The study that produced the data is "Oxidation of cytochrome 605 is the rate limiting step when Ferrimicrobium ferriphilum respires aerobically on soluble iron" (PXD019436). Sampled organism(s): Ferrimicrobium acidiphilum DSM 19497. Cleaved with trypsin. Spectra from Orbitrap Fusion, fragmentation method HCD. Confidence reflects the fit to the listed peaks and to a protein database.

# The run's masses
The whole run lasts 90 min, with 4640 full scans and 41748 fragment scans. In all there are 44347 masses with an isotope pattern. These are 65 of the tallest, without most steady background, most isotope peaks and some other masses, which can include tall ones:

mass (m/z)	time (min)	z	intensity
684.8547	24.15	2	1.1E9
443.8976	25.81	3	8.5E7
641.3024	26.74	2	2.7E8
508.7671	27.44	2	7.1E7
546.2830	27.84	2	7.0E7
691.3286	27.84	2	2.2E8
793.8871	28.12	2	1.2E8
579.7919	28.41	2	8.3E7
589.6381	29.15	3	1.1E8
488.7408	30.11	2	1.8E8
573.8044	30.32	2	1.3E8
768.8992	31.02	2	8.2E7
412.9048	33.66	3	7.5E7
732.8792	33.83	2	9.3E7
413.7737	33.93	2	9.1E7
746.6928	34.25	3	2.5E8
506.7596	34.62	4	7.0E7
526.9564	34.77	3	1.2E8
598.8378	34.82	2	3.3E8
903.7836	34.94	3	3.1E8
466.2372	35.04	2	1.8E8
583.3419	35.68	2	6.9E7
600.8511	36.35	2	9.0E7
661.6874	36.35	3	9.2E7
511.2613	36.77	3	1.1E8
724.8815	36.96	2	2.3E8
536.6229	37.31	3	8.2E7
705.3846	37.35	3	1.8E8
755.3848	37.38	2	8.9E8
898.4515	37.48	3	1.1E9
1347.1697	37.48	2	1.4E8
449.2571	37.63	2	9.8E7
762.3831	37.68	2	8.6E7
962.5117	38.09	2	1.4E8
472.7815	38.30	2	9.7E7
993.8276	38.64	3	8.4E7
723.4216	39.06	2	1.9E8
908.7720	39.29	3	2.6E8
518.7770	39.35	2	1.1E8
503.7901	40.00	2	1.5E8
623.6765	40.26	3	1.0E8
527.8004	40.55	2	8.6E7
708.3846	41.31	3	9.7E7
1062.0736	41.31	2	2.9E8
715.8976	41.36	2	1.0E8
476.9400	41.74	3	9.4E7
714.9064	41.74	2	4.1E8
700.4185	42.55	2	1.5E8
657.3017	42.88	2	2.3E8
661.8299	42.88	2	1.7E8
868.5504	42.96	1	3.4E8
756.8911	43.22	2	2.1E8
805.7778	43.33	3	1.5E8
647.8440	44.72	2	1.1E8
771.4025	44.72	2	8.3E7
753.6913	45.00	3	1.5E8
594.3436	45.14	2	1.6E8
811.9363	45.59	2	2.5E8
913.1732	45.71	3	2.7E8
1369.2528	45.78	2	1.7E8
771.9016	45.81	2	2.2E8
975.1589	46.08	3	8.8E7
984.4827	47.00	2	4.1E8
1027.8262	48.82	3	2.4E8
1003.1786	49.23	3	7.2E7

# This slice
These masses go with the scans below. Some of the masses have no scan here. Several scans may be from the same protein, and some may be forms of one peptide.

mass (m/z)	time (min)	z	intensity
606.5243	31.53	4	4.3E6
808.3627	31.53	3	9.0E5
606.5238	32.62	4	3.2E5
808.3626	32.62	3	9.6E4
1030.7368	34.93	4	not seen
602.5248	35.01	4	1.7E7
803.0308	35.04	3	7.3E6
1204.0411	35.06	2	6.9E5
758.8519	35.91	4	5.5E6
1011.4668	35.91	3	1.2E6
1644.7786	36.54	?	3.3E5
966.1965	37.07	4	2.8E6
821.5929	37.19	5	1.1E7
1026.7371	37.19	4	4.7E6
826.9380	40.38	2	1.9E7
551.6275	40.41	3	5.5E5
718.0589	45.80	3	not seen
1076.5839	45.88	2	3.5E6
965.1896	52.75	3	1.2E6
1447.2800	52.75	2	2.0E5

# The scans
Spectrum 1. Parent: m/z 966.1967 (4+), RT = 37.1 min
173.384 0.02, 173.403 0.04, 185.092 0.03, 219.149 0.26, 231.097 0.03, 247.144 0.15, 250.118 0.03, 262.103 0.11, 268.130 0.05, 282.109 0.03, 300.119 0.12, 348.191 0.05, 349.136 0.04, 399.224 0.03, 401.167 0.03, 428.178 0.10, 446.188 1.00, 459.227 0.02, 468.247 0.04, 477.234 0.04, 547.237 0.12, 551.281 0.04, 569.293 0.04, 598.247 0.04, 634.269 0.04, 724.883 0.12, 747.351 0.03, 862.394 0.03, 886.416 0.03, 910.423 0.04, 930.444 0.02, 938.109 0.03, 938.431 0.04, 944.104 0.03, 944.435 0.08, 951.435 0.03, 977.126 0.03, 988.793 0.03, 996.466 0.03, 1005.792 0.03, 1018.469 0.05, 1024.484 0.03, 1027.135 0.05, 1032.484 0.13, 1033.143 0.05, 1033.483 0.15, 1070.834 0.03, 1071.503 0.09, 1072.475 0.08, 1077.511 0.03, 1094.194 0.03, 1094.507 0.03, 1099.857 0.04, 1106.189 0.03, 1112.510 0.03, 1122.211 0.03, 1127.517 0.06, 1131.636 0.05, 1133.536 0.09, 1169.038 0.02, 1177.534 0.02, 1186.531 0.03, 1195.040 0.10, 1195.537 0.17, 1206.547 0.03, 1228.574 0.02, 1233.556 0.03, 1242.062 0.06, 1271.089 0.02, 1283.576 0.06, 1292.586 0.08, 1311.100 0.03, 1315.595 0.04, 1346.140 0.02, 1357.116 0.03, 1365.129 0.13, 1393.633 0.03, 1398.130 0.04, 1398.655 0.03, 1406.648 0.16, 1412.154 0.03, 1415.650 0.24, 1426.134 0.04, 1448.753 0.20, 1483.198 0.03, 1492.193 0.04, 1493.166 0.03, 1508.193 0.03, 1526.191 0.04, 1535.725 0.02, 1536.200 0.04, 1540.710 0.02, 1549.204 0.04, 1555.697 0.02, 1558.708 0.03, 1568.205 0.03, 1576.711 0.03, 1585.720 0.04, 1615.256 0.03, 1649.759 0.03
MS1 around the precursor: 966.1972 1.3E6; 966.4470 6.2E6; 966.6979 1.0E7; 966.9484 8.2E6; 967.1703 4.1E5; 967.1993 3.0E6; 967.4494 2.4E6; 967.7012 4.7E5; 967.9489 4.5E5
Suggested sequence: FVTEMNSYAQSLGLHHTHYGDPSGVTPSTLSTPSDQ
Posterior probability: 0.90
Matched peaks:
185.092 internal-PS
219.149 a2
231.097 internal-TE
247.144 b2
262.103 y2
282.109 internal-DPS-H2O
300.119 internal-DPS
348.191 b3
349.136 y3
399.224 internal-PSTL
401.167 internal-TPSD
428.178 y4-H2O
446.188 y4
459.227 b4-H2O
477.234 b4
547.237 y5
634.269 y6
747.351 y7
910.423 b25^3
944.104 b26^3
944.435 b26^3+i
1032.484 y10
1033.483 y10+i
1133.536 y11
1186.531 b21-NH3^2
1195.040 b21^2
1195.537 b21^2+i
1315.595 b24^2
1346.140 y26^2
1365.129 b25^2
1406.648 b26-H2O^2
1415.650 b26^2
1549.204 b29-H2O^2
1649.759 b31-NH3^2

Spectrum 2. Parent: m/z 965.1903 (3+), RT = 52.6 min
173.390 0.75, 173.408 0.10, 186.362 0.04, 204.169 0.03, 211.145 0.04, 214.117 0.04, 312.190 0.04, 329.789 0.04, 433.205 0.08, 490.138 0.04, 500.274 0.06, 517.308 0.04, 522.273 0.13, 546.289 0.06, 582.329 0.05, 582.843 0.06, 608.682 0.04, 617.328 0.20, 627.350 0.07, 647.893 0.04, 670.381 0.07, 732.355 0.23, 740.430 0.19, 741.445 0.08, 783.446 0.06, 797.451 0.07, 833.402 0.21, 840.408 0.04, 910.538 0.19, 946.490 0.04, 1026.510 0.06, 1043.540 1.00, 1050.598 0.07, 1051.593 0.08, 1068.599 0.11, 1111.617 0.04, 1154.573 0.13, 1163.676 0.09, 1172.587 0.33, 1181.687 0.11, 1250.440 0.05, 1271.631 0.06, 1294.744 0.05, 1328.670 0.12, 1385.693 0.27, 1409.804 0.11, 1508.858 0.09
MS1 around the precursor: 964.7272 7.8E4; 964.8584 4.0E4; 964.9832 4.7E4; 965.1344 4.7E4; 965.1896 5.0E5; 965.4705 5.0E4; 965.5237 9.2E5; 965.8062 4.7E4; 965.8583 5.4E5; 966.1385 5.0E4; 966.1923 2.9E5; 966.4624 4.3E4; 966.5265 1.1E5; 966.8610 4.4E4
Suggested sequence: LGQSQLLGLGTILDVGGVQ[Deamidated]PLTN[Deamidated]ALNDGK
Posterior probability: 0.99
Matched peaks:
211.145 internal-PL
312.190 internal-PLT
433.205 y4
522.273 y10^2
546.289 y5
617.328 y6
627.350 b6
732.355 y7
740.430 b7
797.451 b8
833.402 y8
910.538 b9
946.490 y9
1026.510 y10-NH3
1043.540 y10
1050.598 b11-H2O
1051.593 b11-NH3
1068.599 b11
1154.573 y11-H2O
1163.676 b12-H2O
1172.587 y11
1181.687 b12
1328.670 y13
1385.693 y14
1409.804 b14
1508.858 b15

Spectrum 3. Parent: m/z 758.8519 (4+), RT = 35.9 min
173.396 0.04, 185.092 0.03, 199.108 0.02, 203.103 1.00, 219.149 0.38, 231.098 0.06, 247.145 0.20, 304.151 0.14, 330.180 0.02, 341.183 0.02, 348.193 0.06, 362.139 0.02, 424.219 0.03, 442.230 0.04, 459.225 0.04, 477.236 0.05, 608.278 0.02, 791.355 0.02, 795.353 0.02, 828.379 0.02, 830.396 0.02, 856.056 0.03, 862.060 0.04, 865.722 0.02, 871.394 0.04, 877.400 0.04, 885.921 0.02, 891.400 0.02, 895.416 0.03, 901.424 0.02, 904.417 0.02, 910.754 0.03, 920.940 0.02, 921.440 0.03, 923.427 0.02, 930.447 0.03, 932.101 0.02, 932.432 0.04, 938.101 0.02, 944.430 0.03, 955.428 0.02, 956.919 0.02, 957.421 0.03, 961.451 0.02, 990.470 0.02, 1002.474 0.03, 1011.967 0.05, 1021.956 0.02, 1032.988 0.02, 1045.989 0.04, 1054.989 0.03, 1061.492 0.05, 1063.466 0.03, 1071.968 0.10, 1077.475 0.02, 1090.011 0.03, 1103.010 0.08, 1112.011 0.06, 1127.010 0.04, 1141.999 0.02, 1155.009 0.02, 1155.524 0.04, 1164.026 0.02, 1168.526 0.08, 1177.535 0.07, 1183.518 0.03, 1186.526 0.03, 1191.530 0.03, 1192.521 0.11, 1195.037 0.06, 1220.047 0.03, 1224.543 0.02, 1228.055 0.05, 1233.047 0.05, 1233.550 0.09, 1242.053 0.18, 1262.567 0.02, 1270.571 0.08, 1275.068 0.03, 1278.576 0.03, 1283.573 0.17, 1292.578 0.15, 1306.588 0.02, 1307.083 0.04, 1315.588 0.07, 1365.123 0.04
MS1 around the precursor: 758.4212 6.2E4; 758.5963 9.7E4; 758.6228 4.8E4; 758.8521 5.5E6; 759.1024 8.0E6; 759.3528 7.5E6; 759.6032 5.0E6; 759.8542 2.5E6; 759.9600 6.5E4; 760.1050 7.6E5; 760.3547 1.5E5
Relative to scan 1, this peptide measures about 829.38 Da lighter. The peaks in common include scan 1's b2, b3, b4, b21^2, b24^2 and b25^2. Shifted by that mass: that scan's y10 to 203.103 (y2 here), y11 to 304.151 (y3 here).
Suggested sequence: FVTEMNSYAQSLGLHHTHYGDPSGVTPS
Posterior probability: 0.90
Matched peaks:
185.092 y2-H2O
199.108 internal-TP
203.103 y2
219.149 a2
231.098 internal-TE
247.145 b2
304.151 y3
330.180 b3-H2O
341.183 internal-PSGV
348.193 b3
362.139 internal-TEM
442.230 y5-H2O
459.225 b4-H2O
477.236 b4
608.278 b5
877.400 b24^3
1186.526 b21-NH3^2
1195.037 b21^2
1278.576 y24^2
1306.588 b24-H2O^2
1307.083 b24-NH3^2
1315.588 b24^2
1365.123 b25^2

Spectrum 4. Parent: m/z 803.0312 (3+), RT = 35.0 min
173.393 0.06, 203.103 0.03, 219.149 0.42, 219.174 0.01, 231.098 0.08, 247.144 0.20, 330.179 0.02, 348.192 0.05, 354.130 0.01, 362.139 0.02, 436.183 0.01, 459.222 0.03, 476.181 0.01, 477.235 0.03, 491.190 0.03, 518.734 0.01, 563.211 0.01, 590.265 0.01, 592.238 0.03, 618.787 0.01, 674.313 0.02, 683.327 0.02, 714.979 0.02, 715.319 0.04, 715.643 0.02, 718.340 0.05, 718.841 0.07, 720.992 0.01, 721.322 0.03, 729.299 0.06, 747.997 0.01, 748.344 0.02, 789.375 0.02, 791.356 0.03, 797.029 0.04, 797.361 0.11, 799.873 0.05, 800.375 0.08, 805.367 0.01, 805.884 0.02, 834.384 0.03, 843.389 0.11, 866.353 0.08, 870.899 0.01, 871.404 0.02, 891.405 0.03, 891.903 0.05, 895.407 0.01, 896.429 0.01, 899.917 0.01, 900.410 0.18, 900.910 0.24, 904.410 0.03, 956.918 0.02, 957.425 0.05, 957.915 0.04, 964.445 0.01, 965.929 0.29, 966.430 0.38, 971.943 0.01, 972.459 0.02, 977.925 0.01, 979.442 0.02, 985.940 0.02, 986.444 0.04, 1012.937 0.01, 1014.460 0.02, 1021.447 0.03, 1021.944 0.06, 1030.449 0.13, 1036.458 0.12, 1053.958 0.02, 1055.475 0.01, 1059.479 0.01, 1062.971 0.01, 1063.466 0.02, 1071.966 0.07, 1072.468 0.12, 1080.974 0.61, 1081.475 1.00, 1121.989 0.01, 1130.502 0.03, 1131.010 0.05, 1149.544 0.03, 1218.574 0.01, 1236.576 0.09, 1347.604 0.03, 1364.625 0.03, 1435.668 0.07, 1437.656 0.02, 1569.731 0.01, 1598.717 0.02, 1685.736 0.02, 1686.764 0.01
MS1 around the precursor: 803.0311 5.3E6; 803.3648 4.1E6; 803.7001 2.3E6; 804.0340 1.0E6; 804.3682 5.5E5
Compared with scan 3, this peptide measures about 625.31 Da lighter. Shared peaks include that scan's b2, b3 and b4. Shifted by that mass, divided by the ion's charge: scan 3's y24^2 to 965.929 (y17^2 here).
Suggested sequence: FVTEMNSYAQSLGLHHTHYGD
Posterior probability: 0.99
Matched peaks:
203.103 internal-TE-CO
219.149 a2
231.098 internal-TE
247.144 b2
330.179 b3-H2O
348.192 b3
354.130 y3
362.139 internal-TEM
436.183 internal-NSYA
459.222 b4-H2O
476.181 internal-TEMN
477.235 b4
491.190 y4
518.734 y9^2
590.265 b5-H2O
592.238 y5
618.787 y11^2
674.313 y12-NH3^2
718.340 y13^2
718.841 y13^2+i
729.299 y6
791.356 y14-NH3^2
797.029 prec-H2O^3
797.361 prec-NH3^3
799.873 y14^2
800.375 y14^2+i
834.384 y15-H2O^2
843.389 y15^2
866.353 y7
891.405 y16-H2O^2
891.903 y16-NH3^2
899.917 b16-NH3^2
900.410 y16^2
900.910 y16^2+i
956.918 y17-H2O^2
957.425 y17-NH3^2
965.929 y17^2
966.430 y17^2+i
979.442 y8
1021.447 y18-H2O^2
1021.944 y18-NH3^2
1030.449 y18^2
1036.458 y9
1071.966 y19-H2O^2
1072.468 y19-NH3^2
1080.974 y19^2
1081.475 y19^2+i
1121.989 y20-NH3^2
1130.502 y20^2
1131.010 y20^2+i
1149.544 y10
1218.574 y11-H2O
1236.576 y11
1347.604 y12-NH3
1364.625 y12
1435.668 y13
1598.717 y14

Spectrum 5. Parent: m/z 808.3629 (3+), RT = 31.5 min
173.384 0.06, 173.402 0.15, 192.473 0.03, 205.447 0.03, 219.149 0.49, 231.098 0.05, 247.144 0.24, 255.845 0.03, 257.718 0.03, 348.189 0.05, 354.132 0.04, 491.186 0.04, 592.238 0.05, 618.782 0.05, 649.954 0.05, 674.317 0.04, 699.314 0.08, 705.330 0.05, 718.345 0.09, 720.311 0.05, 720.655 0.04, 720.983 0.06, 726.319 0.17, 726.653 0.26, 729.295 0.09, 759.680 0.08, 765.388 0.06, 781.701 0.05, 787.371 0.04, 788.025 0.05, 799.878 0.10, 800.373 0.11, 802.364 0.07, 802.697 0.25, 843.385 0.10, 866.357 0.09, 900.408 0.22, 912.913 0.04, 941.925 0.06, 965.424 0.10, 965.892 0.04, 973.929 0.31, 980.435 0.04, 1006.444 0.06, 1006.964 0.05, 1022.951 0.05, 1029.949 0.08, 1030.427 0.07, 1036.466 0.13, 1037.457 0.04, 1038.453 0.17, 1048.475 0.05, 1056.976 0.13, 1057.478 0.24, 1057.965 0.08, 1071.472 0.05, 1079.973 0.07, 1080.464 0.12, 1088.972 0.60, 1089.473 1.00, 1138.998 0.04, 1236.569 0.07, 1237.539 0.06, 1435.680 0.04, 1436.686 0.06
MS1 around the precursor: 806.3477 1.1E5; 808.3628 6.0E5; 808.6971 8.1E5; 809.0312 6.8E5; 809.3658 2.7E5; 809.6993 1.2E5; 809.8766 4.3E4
Compared with scan 4, the neutral mass is about 16.00 Da heavier. Shared peaks include scan 4's y9, y11, y11^2, y13, y13^2, y14^2, y15^2 and y16^2. Shifted by that mass, divided by the ion's charge: scan 4's y17^2 to 973.929, y18^2 to 1038.453, y19^2 to 1088.972.
Suggested sequence: FVTEM[Oxidation]NSYAQSLGLHHTHYGD
Posterior probability: 0.99
Matched peaks:
219.149 a2
231.098 internal-TE
247.144 b2
348.189 b3
354.132 y3
491.186 y4
592.238 y5
618.782 y11^2
674.317 y12-NH3^2
718.345 y13^2
720.311 b6-H2O
726.319 y19^3
726.653 y19^3+i
729.295 y6
799.878 y14^2
800.373 y14^2+i
802.364 prec-H2O^3
802.697 prec-NH3^3
843.385 y15^2
866.357 y7
900.408 y16^2
941.925 y17-CH4SO^2
965.424 y17-NH3^2
973.929 y17^2
1006.444 y18-CH4SO^2
1029.949 y18-NH3^2
1036.466 y9
1038.453 y18^2
1056.976 y19-CH4SO^2
1057.478 y19-CH4SO^2+i
1079.973 y19-H2O^2
1080.464 y19-NH3^2
1088.972 y19^2
1089.473 y19^2+i
1236.569 y11
1435.680 y13
1436.686 y13+i

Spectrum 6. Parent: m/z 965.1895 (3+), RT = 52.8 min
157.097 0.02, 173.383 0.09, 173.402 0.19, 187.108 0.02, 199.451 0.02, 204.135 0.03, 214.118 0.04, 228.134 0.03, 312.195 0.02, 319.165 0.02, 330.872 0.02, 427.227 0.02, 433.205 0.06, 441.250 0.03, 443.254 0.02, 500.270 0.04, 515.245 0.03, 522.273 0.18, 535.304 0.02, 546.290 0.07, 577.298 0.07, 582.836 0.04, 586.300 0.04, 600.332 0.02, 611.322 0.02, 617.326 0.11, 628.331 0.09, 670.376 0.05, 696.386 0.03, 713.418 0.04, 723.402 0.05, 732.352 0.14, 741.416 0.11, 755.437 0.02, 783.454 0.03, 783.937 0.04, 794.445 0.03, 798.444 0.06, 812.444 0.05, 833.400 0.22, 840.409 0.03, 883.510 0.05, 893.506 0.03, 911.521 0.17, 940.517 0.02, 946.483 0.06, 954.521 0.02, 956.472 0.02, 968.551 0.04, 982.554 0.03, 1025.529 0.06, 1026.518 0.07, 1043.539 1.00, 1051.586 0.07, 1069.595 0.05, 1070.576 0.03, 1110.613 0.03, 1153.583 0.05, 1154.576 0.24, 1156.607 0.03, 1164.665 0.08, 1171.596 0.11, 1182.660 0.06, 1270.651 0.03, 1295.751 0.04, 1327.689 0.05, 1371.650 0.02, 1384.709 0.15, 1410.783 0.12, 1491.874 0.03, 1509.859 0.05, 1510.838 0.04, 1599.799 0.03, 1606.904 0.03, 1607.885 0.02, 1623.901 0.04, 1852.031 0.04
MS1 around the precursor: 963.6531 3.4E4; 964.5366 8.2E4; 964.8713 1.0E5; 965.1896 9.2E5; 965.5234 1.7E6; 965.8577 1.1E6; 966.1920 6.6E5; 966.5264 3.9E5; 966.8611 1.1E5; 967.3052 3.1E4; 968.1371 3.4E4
Suggested sequence: LGQ[Deamidated]SQLLGLGTILDVGGVQPLTN[Deamidated]ALNDGK
Posterior probability: 0.50
Competing matches: LGQSQ[Deamidated]LLGLGTILDVGGVQPLTN[Deamidated]ALNDGK - 0.45
The peaks do not settle the modification site.
Matched peaks (first sequence):
157.097 internal-VG
187.108 y2-NH3
204.135 y2
214.118 internal-VGG
228.134 internal-VQ
319.165 y3
433.205 y4
443.254 internal-TILD
515.245 b5
522.273 y10^2
546.290 y5
577.298 y11-H2O^2
586.300 y11^2
600.332 a6
617.326 y6
628.331 b6
713.418 a7
723.402 b7-H2O
732.352 y7
741.416 b7
798.444 b8
833.400 y8
893.506 b9-H2O
911.521 b9
946.483 y9
968.551 b10
1025.529 y10-H2O
1026.518 y10-NH3
1043.539 y10
1051.586 b11-H2O
1069.595 b11
1153.583 y11-H2O
1154.576 y11-NH3
1164.665 b12-H2O
1171.596 y11
1295.751 b13
1327.689 y13
1384.709 y14
1410.783 b14
1509.859 b15
1623.901 b17

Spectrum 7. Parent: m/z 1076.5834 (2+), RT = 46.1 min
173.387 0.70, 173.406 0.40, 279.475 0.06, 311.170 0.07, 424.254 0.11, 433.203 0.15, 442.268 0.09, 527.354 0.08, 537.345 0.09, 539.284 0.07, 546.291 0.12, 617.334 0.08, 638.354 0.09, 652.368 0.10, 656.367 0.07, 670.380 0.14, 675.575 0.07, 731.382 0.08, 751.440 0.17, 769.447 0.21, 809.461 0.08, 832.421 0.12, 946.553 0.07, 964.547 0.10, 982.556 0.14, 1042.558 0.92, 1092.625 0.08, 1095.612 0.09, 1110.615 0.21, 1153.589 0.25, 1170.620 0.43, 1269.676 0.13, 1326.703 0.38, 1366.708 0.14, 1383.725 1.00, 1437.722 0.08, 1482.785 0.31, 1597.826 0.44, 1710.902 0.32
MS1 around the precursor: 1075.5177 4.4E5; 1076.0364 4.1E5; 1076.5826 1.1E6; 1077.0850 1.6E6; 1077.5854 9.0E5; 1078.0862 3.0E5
Relative to scan 2, this peptide measures about 741.40 Da lighter. Recurring here: scan 2's y4, y5 and y6.
Suggested sequence: GLGTILDVGGVQPLTNALNDGK
Posterior probability: 0.99
Matched peaks:
311.170 b4-H2O
424.254 b5-H2O
433.203 y4
442.268 b5
537.345 b6-H2O
546.291 y5
617.334 y6
652.368 b7-H2O
670.380 b7
731.382 y7
751.440 b8-H2O
769.447 b8
832.421 y8
964.547 b11-H2O
982.556 b11
1042.558 y10
1092.625 b12-H2O
1110.615 b12
1153.589 y11-NH3
1170.620 y11
1269.676 y12
1326.703 y13
1366.708 y14-NH3
1383.725 y14
1482.785 y15
1597.826 y16
1710.902 y17

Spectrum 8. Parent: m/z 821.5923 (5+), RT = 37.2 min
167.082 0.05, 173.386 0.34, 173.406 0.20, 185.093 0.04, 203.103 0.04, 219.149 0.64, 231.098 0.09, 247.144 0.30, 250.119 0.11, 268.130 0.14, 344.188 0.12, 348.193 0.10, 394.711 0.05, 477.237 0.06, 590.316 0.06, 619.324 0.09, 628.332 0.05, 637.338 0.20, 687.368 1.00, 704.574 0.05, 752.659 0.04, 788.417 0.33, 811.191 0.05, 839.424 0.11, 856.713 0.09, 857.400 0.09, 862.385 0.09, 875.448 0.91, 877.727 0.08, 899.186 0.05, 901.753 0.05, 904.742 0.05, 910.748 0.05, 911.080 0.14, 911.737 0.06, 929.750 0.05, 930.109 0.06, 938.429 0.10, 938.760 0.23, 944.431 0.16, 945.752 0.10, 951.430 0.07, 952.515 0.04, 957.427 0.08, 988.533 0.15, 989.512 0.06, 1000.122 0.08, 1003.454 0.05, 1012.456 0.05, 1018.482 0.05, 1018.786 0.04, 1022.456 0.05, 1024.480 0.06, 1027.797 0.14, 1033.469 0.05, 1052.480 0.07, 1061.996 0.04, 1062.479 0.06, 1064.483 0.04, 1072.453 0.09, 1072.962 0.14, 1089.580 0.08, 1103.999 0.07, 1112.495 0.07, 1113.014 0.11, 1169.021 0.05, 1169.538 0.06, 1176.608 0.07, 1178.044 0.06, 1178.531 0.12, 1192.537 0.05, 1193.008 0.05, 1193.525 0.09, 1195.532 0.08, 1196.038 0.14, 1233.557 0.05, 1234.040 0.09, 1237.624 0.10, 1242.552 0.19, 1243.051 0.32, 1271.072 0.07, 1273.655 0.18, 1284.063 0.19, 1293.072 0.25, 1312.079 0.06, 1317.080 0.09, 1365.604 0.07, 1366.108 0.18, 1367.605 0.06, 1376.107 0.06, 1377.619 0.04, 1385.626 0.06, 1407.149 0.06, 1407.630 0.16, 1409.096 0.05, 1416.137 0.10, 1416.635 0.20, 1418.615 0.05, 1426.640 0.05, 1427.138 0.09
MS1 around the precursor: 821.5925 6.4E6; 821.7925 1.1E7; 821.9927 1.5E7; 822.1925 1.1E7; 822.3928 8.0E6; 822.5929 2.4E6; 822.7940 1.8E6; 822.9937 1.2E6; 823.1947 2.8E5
Suggested sequence: FVTEMN[Deamidated]SYAQSLGLHHTHYGDPSGVTPSTLSTPSDQLK
Posterior probability: 0.40
Competing matches: FVTEMNSYAQ[Deamidated]SLGLHHTHYGDPSGVTPSTLSTPSDQLK - 0.40; something unlisted - 0.20
The peaks do not settle the modification site.
Matched peaks (first sequence):
167.082 internal-PS-H2O
185.093 internal-PS
203.103 internal-TE-CO
219.149 a2
231.098 internal-TE
247.144 b2
344.188 y6^2
348.193 b3
394.711 y7^2
477.237 b4
590.316 y5
628.332 y12-H2O^2
637.338 y12^2
687.368 y6
788.417 y7
875.448 y8
877.727 b24^3
910.748 b25^3
911.080 b25^3+i
944.431 b26^3
988.533 y9
1089.580 y10
1176.608 y11
1195.532 b21^2
1196.038 b21^2+i
1273.655 y12
1407.149 b26-H2O^2
1407.630 b26-NH3^2
1416.137 b26^2
1416.635 b26^2+i

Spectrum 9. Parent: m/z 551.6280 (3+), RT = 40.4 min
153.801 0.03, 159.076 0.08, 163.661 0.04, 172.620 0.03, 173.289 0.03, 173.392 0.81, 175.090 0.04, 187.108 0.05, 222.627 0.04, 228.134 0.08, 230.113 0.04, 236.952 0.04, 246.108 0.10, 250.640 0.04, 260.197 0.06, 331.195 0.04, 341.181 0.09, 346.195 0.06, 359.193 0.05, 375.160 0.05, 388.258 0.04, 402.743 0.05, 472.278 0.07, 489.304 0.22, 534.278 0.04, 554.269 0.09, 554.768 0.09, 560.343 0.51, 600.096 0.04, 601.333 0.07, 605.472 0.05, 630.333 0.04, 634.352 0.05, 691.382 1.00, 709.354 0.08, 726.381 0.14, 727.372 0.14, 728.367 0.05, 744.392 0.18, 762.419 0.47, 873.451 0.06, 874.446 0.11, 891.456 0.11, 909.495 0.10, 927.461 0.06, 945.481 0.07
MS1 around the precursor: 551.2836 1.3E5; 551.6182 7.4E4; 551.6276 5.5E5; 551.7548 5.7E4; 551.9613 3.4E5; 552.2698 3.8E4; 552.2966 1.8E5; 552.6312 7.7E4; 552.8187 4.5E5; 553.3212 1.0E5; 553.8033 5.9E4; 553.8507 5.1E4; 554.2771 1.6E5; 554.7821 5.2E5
Suggested sequence: TGSILTGNFAMATQIK
Posterior probability: 0.99
Matched peaks:
159.076 b2
230.113 internal-TQ
246.108 b3
260.197 y2
331.195 a4
341.181 b4-H2O
346.195 y6^2
359.193 b4
388.258 y3
472.278 b5
489.304 y4
560.343 y5
691.382 y6
726.381 b8-H2O
727.372 b8-NH3
744.392 b8
762.419 y7
873.451 b9-H2O
891.456 b9
909.495 y8
945.481 b10-NH3

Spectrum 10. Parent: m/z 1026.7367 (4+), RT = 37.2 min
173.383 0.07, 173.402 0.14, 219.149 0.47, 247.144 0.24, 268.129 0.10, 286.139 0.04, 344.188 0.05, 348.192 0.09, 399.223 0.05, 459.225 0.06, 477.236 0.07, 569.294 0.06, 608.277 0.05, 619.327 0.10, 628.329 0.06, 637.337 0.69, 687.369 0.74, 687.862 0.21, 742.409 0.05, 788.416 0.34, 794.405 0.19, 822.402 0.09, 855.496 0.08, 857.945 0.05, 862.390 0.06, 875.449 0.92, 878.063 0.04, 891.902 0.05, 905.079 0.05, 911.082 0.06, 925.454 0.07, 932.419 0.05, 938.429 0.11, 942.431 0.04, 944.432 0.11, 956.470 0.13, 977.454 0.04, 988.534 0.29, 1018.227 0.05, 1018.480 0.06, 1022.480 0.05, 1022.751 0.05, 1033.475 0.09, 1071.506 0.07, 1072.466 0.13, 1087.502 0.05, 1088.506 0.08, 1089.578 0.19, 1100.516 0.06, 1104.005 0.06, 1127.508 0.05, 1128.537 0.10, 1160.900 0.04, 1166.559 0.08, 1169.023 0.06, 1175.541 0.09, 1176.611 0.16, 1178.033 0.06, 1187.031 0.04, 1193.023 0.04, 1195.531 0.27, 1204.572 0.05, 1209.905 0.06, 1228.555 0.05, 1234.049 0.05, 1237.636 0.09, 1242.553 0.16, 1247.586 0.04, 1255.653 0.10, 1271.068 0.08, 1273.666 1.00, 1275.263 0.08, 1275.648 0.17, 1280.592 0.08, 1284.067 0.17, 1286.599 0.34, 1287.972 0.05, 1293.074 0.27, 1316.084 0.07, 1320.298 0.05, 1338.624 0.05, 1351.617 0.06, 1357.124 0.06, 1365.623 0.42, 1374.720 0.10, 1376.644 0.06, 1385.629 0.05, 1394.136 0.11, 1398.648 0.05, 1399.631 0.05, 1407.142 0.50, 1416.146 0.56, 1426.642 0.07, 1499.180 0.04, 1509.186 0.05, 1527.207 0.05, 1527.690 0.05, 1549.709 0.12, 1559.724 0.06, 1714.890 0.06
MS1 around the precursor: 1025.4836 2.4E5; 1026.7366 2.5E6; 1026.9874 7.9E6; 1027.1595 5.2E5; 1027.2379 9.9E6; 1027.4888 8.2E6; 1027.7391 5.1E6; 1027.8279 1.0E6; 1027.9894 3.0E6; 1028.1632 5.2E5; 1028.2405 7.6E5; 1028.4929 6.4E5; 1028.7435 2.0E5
Suggested sequence: FVTEMNSYAQ[Deamidated]SLGLHHTHYGDPSGVTPSTLSTPSDQLK
Posterior probability: 0.45
Competing matches: FVTEMN[Deamidated]SYAQSLGLHHTHYGDPSGVTPSTLSTPSDQLK - 0.35; something unlisted - 0.20
The peaks do not settle the modification site.
Matched peaks (first sequence):
219.149 a2
247.144 b2
268.129 internal-TPS-H2O
286.139 internal-TPS
344.188 y6^2
348.192 b3
399.223 internal-PSTL
459.225 b4-H2O
477.236 b4
608.277 b5
628.329 y12-H2O^2
637.337 y12^2
687.369 y6
687.862 y13^2
788.416 y7
857.945 y17^2
875.449 y8
944.432 b26^3
988.534 y9
1022.480 prec-NH3^4
1089.578 y10
1176.611 y11
1195.531 b21^2
1204.572 y23-NH3^2
1209.905 y34^3
1255.653 y12-H2O
1273.666 y12
1286.599 y36^3
1316.084 b24^2
1365.623 b25^2
1374.720 y13
1407.142 b26-H2O^2
1416.146 b26^2
1499.180 b28-H2O^2
1549.709 b29-H2O^2
1714.890 y17

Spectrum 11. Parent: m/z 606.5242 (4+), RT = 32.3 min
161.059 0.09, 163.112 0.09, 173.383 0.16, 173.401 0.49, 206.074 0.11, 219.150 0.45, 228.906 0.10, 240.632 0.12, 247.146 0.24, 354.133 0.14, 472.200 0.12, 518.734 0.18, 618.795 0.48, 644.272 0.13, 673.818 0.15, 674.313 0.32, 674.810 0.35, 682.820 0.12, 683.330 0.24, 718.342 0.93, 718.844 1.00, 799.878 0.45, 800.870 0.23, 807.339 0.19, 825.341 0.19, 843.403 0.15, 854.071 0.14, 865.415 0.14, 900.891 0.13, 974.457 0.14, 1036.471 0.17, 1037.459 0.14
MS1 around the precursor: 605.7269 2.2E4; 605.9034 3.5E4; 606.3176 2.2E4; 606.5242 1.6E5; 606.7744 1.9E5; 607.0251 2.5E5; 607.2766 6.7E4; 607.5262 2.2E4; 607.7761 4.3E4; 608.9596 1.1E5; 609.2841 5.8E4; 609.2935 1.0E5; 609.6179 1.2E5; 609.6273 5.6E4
The same neutral mass as scan 5, at another charge. The peaks in common include that scan's b2, y3, y9, y11^2, y13^2, y14^2 and y15^2.
Suggested sequence: FVTEM[Oxidation]NSYAQSLGLHHTHYGD
Posterior probability: 0.90
Matched peaks:
219.150 a2
247.146 b2
354.133 y3
518.734 y9^2
618.795 y11^2
673.818 y12-H2O^2
674.313 y12-NH3^2
674.810 y12-NH3^2+i
682.820 y12^2
718.342 y13^2
718.844 y13^2+i
799.878 y14^2
807.339 b7-H2O
825.341 b7
843.403 y15^2
1036.471 y9

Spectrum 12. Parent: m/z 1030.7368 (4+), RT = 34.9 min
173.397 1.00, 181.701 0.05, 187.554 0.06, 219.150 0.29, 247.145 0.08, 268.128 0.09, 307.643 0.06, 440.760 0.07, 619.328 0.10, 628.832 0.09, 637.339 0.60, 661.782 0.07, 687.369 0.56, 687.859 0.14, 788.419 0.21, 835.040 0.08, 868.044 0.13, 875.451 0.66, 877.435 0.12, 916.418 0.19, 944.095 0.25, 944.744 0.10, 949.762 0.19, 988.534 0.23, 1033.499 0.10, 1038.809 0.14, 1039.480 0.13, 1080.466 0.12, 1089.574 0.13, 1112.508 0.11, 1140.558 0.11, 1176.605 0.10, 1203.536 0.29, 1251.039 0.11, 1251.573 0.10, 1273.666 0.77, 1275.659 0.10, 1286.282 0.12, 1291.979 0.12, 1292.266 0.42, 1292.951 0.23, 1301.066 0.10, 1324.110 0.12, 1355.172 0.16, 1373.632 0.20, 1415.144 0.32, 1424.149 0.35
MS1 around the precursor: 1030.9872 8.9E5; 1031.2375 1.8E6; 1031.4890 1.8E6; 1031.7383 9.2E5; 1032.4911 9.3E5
Suggested sequence: FVTEM[Oxidation]NSYAQ[Deamidated]SLGLHHTHYGDPSGVTPSTLSTPSDQLK
Posterior probability: 0.35
Competing matches: FVTEM[Oxidation]N[Deamidated]SYAQSLGLHHTHYGDPSGVTPSTLSTPSDQLK - 0.35; something unlisted - 0.30
The peaks do not settle the modification site.
Matched peaks (first sequence):
219.150 a2
247.145 b2
628.832 y12-NH3^2
637.339 y12^2
687.369 y6
687.859 y13^2
788.419 y7
835.040 b22^3
875.451 y8
949.762 b26^3
988.534 y9
1089.574 y10
1176.605 y11
1203.536 b21^2
1273.666 y12
1373.632 b25^2
1415.144 b26-H2O^2
1424.149 b26^2

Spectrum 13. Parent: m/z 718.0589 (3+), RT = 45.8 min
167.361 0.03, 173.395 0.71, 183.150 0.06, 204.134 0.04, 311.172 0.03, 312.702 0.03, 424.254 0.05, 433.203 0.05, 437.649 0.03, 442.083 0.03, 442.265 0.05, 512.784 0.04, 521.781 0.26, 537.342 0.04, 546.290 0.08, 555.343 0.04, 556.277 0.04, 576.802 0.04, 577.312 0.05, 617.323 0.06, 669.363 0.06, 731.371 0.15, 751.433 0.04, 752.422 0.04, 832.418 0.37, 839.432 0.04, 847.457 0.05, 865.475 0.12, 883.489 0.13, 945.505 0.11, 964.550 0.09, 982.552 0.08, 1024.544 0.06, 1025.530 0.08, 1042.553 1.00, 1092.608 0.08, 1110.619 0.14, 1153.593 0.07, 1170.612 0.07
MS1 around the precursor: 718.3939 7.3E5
Same neutral mass as scan 7, at another charge and at about the same time. The peaks in common include that scan's b12, y4, y5, y6, y7, y8, y10 and y11.
Suggested sequence: GLGTILDVGGVQPLTNALNDGK
Posterior probability: 0.99
Matched peaks:
204.134 y2
311.172 b4-H2O
424.254 b5-H2O
433.203 y4
442.265 b5
512.784 y10-H2O^2
521.781 y10^2
537.342 b6-H2O
546.290 y5
555.343 b6
576.802 y11-H2O^2
617.323 y6
731.371 y7
751.433 b8-H2O
832.418 y8
847.457 y17-NH3^2
865.475 b10-H2O
883.489 b10
945.505 y9
964.550 b11-H2O
982.552 b11
1024.544 y10-H2O
1025.530 y10-NH3
1042.553 y10
1092.608 b12-H2O
1110.619 b12
1153.593 y11-NH3
1170.612 y11

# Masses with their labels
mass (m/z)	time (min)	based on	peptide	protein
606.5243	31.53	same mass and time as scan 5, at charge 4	FVTEM[Oxidation]NSYAQSLGLHHTHYGD	D-alanyl-D-alanine carboxypeptidase (A0A0D8FWD0)
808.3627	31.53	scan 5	FVTEM[Oxidation]NSYAQSLGLHHTHYGD	D-alanyl-D-alanine carboxypeptidase (A0A0D8FWD0)
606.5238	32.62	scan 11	FVTEM[Oxidation]NSYAQSLGLHHTHYGD	D-alanyl-D-alanine carboxypeptidase (A0A0D8FWD0)
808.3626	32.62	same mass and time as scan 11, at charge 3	FVTEM[Oxidation]NSYAQSLGLHHTHYGD	D-alanyl-D-alanine carboxypeptidase (A0A0D8FWD0)
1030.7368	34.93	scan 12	FVTEM[Oxidation]NSYAQ[Deamidated]SLGLHHTHYGDPSGVTPSTLSTPSDQLK (only a guess)	D-alanyl-D-alanine carboxypeptidase (A0A0D8FWD0), if the peptide is right
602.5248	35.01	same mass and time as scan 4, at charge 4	FVTEMNSYAQSLGLHHTHYGD	D-alanyl-D-alanine carboxypeptidase (A0A0D8FWD0)
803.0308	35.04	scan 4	FVTEMNSYAQSLGLHHTHYGD	D-alanyl-D-alanine carboxypeptidase (A0A0D8FWD0)
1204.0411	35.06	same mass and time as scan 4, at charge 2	FVTEMNSYAQSLGLHHTHYGD	D-alanyl-D-alanine carboxypeptidase (A0A0D8FWD0)
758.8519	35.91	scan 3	FVTEMNSYAQSLGLHHTHYGDPSGVTPS	D-alanyl-D-alanine carboxypeptidase (A0A0D8FWD0)
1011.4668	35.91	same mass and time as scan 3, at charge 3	FVTEMNSYAQSLGLHHTHYGDPSGVTPS	D-alanyl-D-alanine carboxypeptidase (A0A0D8FWD0)
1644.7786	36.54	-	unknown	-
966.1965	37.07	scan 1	FVTEMNSYAQSLGLHHTHYGDPSGVTPSTLSTPSDQ	D-alanyl-D-alanine carboxypeptidase (A0A0D8FWD0)
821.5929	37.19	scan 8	FVTEMN[Deamidated]SYAQSLGLHHTHYGDPSGVTPSTLSTPSDQLK (only a guess)	D-alanyl-D-alanine carboxypeptidase (A0A0D8FWD0), if the peptide is right
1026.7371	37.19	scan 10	FVTEMNSYAQ[Deamidated]SLGLHHTHYGDPSGVTPSTLSTPSDQLK (only a guess)	D-alanyl-D-alanine carboxypeptidase (A0A0D8FWD0), if the peptide is right
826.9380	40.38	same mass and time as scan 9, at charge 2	TGSILTGNFAMATQIK	D-alanyl-D-alanine carboxypeptidase (A0A0D8FWD0)
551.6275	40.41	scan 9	TGSILTGNFAMATQIK	D-alanyl-D-alanine carboxypeptidase (A0A0D8FWD0)
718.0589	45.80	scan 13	GLGTILDVGGVQPLTNALNDGK	D-alanyl-D-alanine carboxypeptidase (A0A0D8FWD0)
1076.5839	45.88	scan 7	GLGTILDVGGVQPLTNALNDGK	D-alanyl-D-alanine carboxypeptidase (A0A0D8FWD0)
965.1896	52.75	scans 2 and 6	LGQSQLLGLGTILDVGGVQ[Deamidated]PLTN[Deamidated]ALNDGK	D-alanyl-D-alanine carboxypeptidase (A0A0D8FWD0)
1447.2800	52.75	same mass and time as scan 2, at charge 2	LGQSQLLGLGTILDVGGVQ[Deamidated]PLTN[Deamidated]ALNDGK	D-alanyl-D-alanine carboxypeptidase (A0A0D8FWD0)

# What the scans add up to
- Scans 1, 2, 3, 4, 5, 6, 7, 9, 11 and 13: 6 peptides of D-alanyl-D-alanine carboxypeptidase (FEAC_08450, A0A0D8FWD0). These scans cover residues 191-226 and 273-317 of its 421 residues. Scans 8, 10 and 12 may belong here too.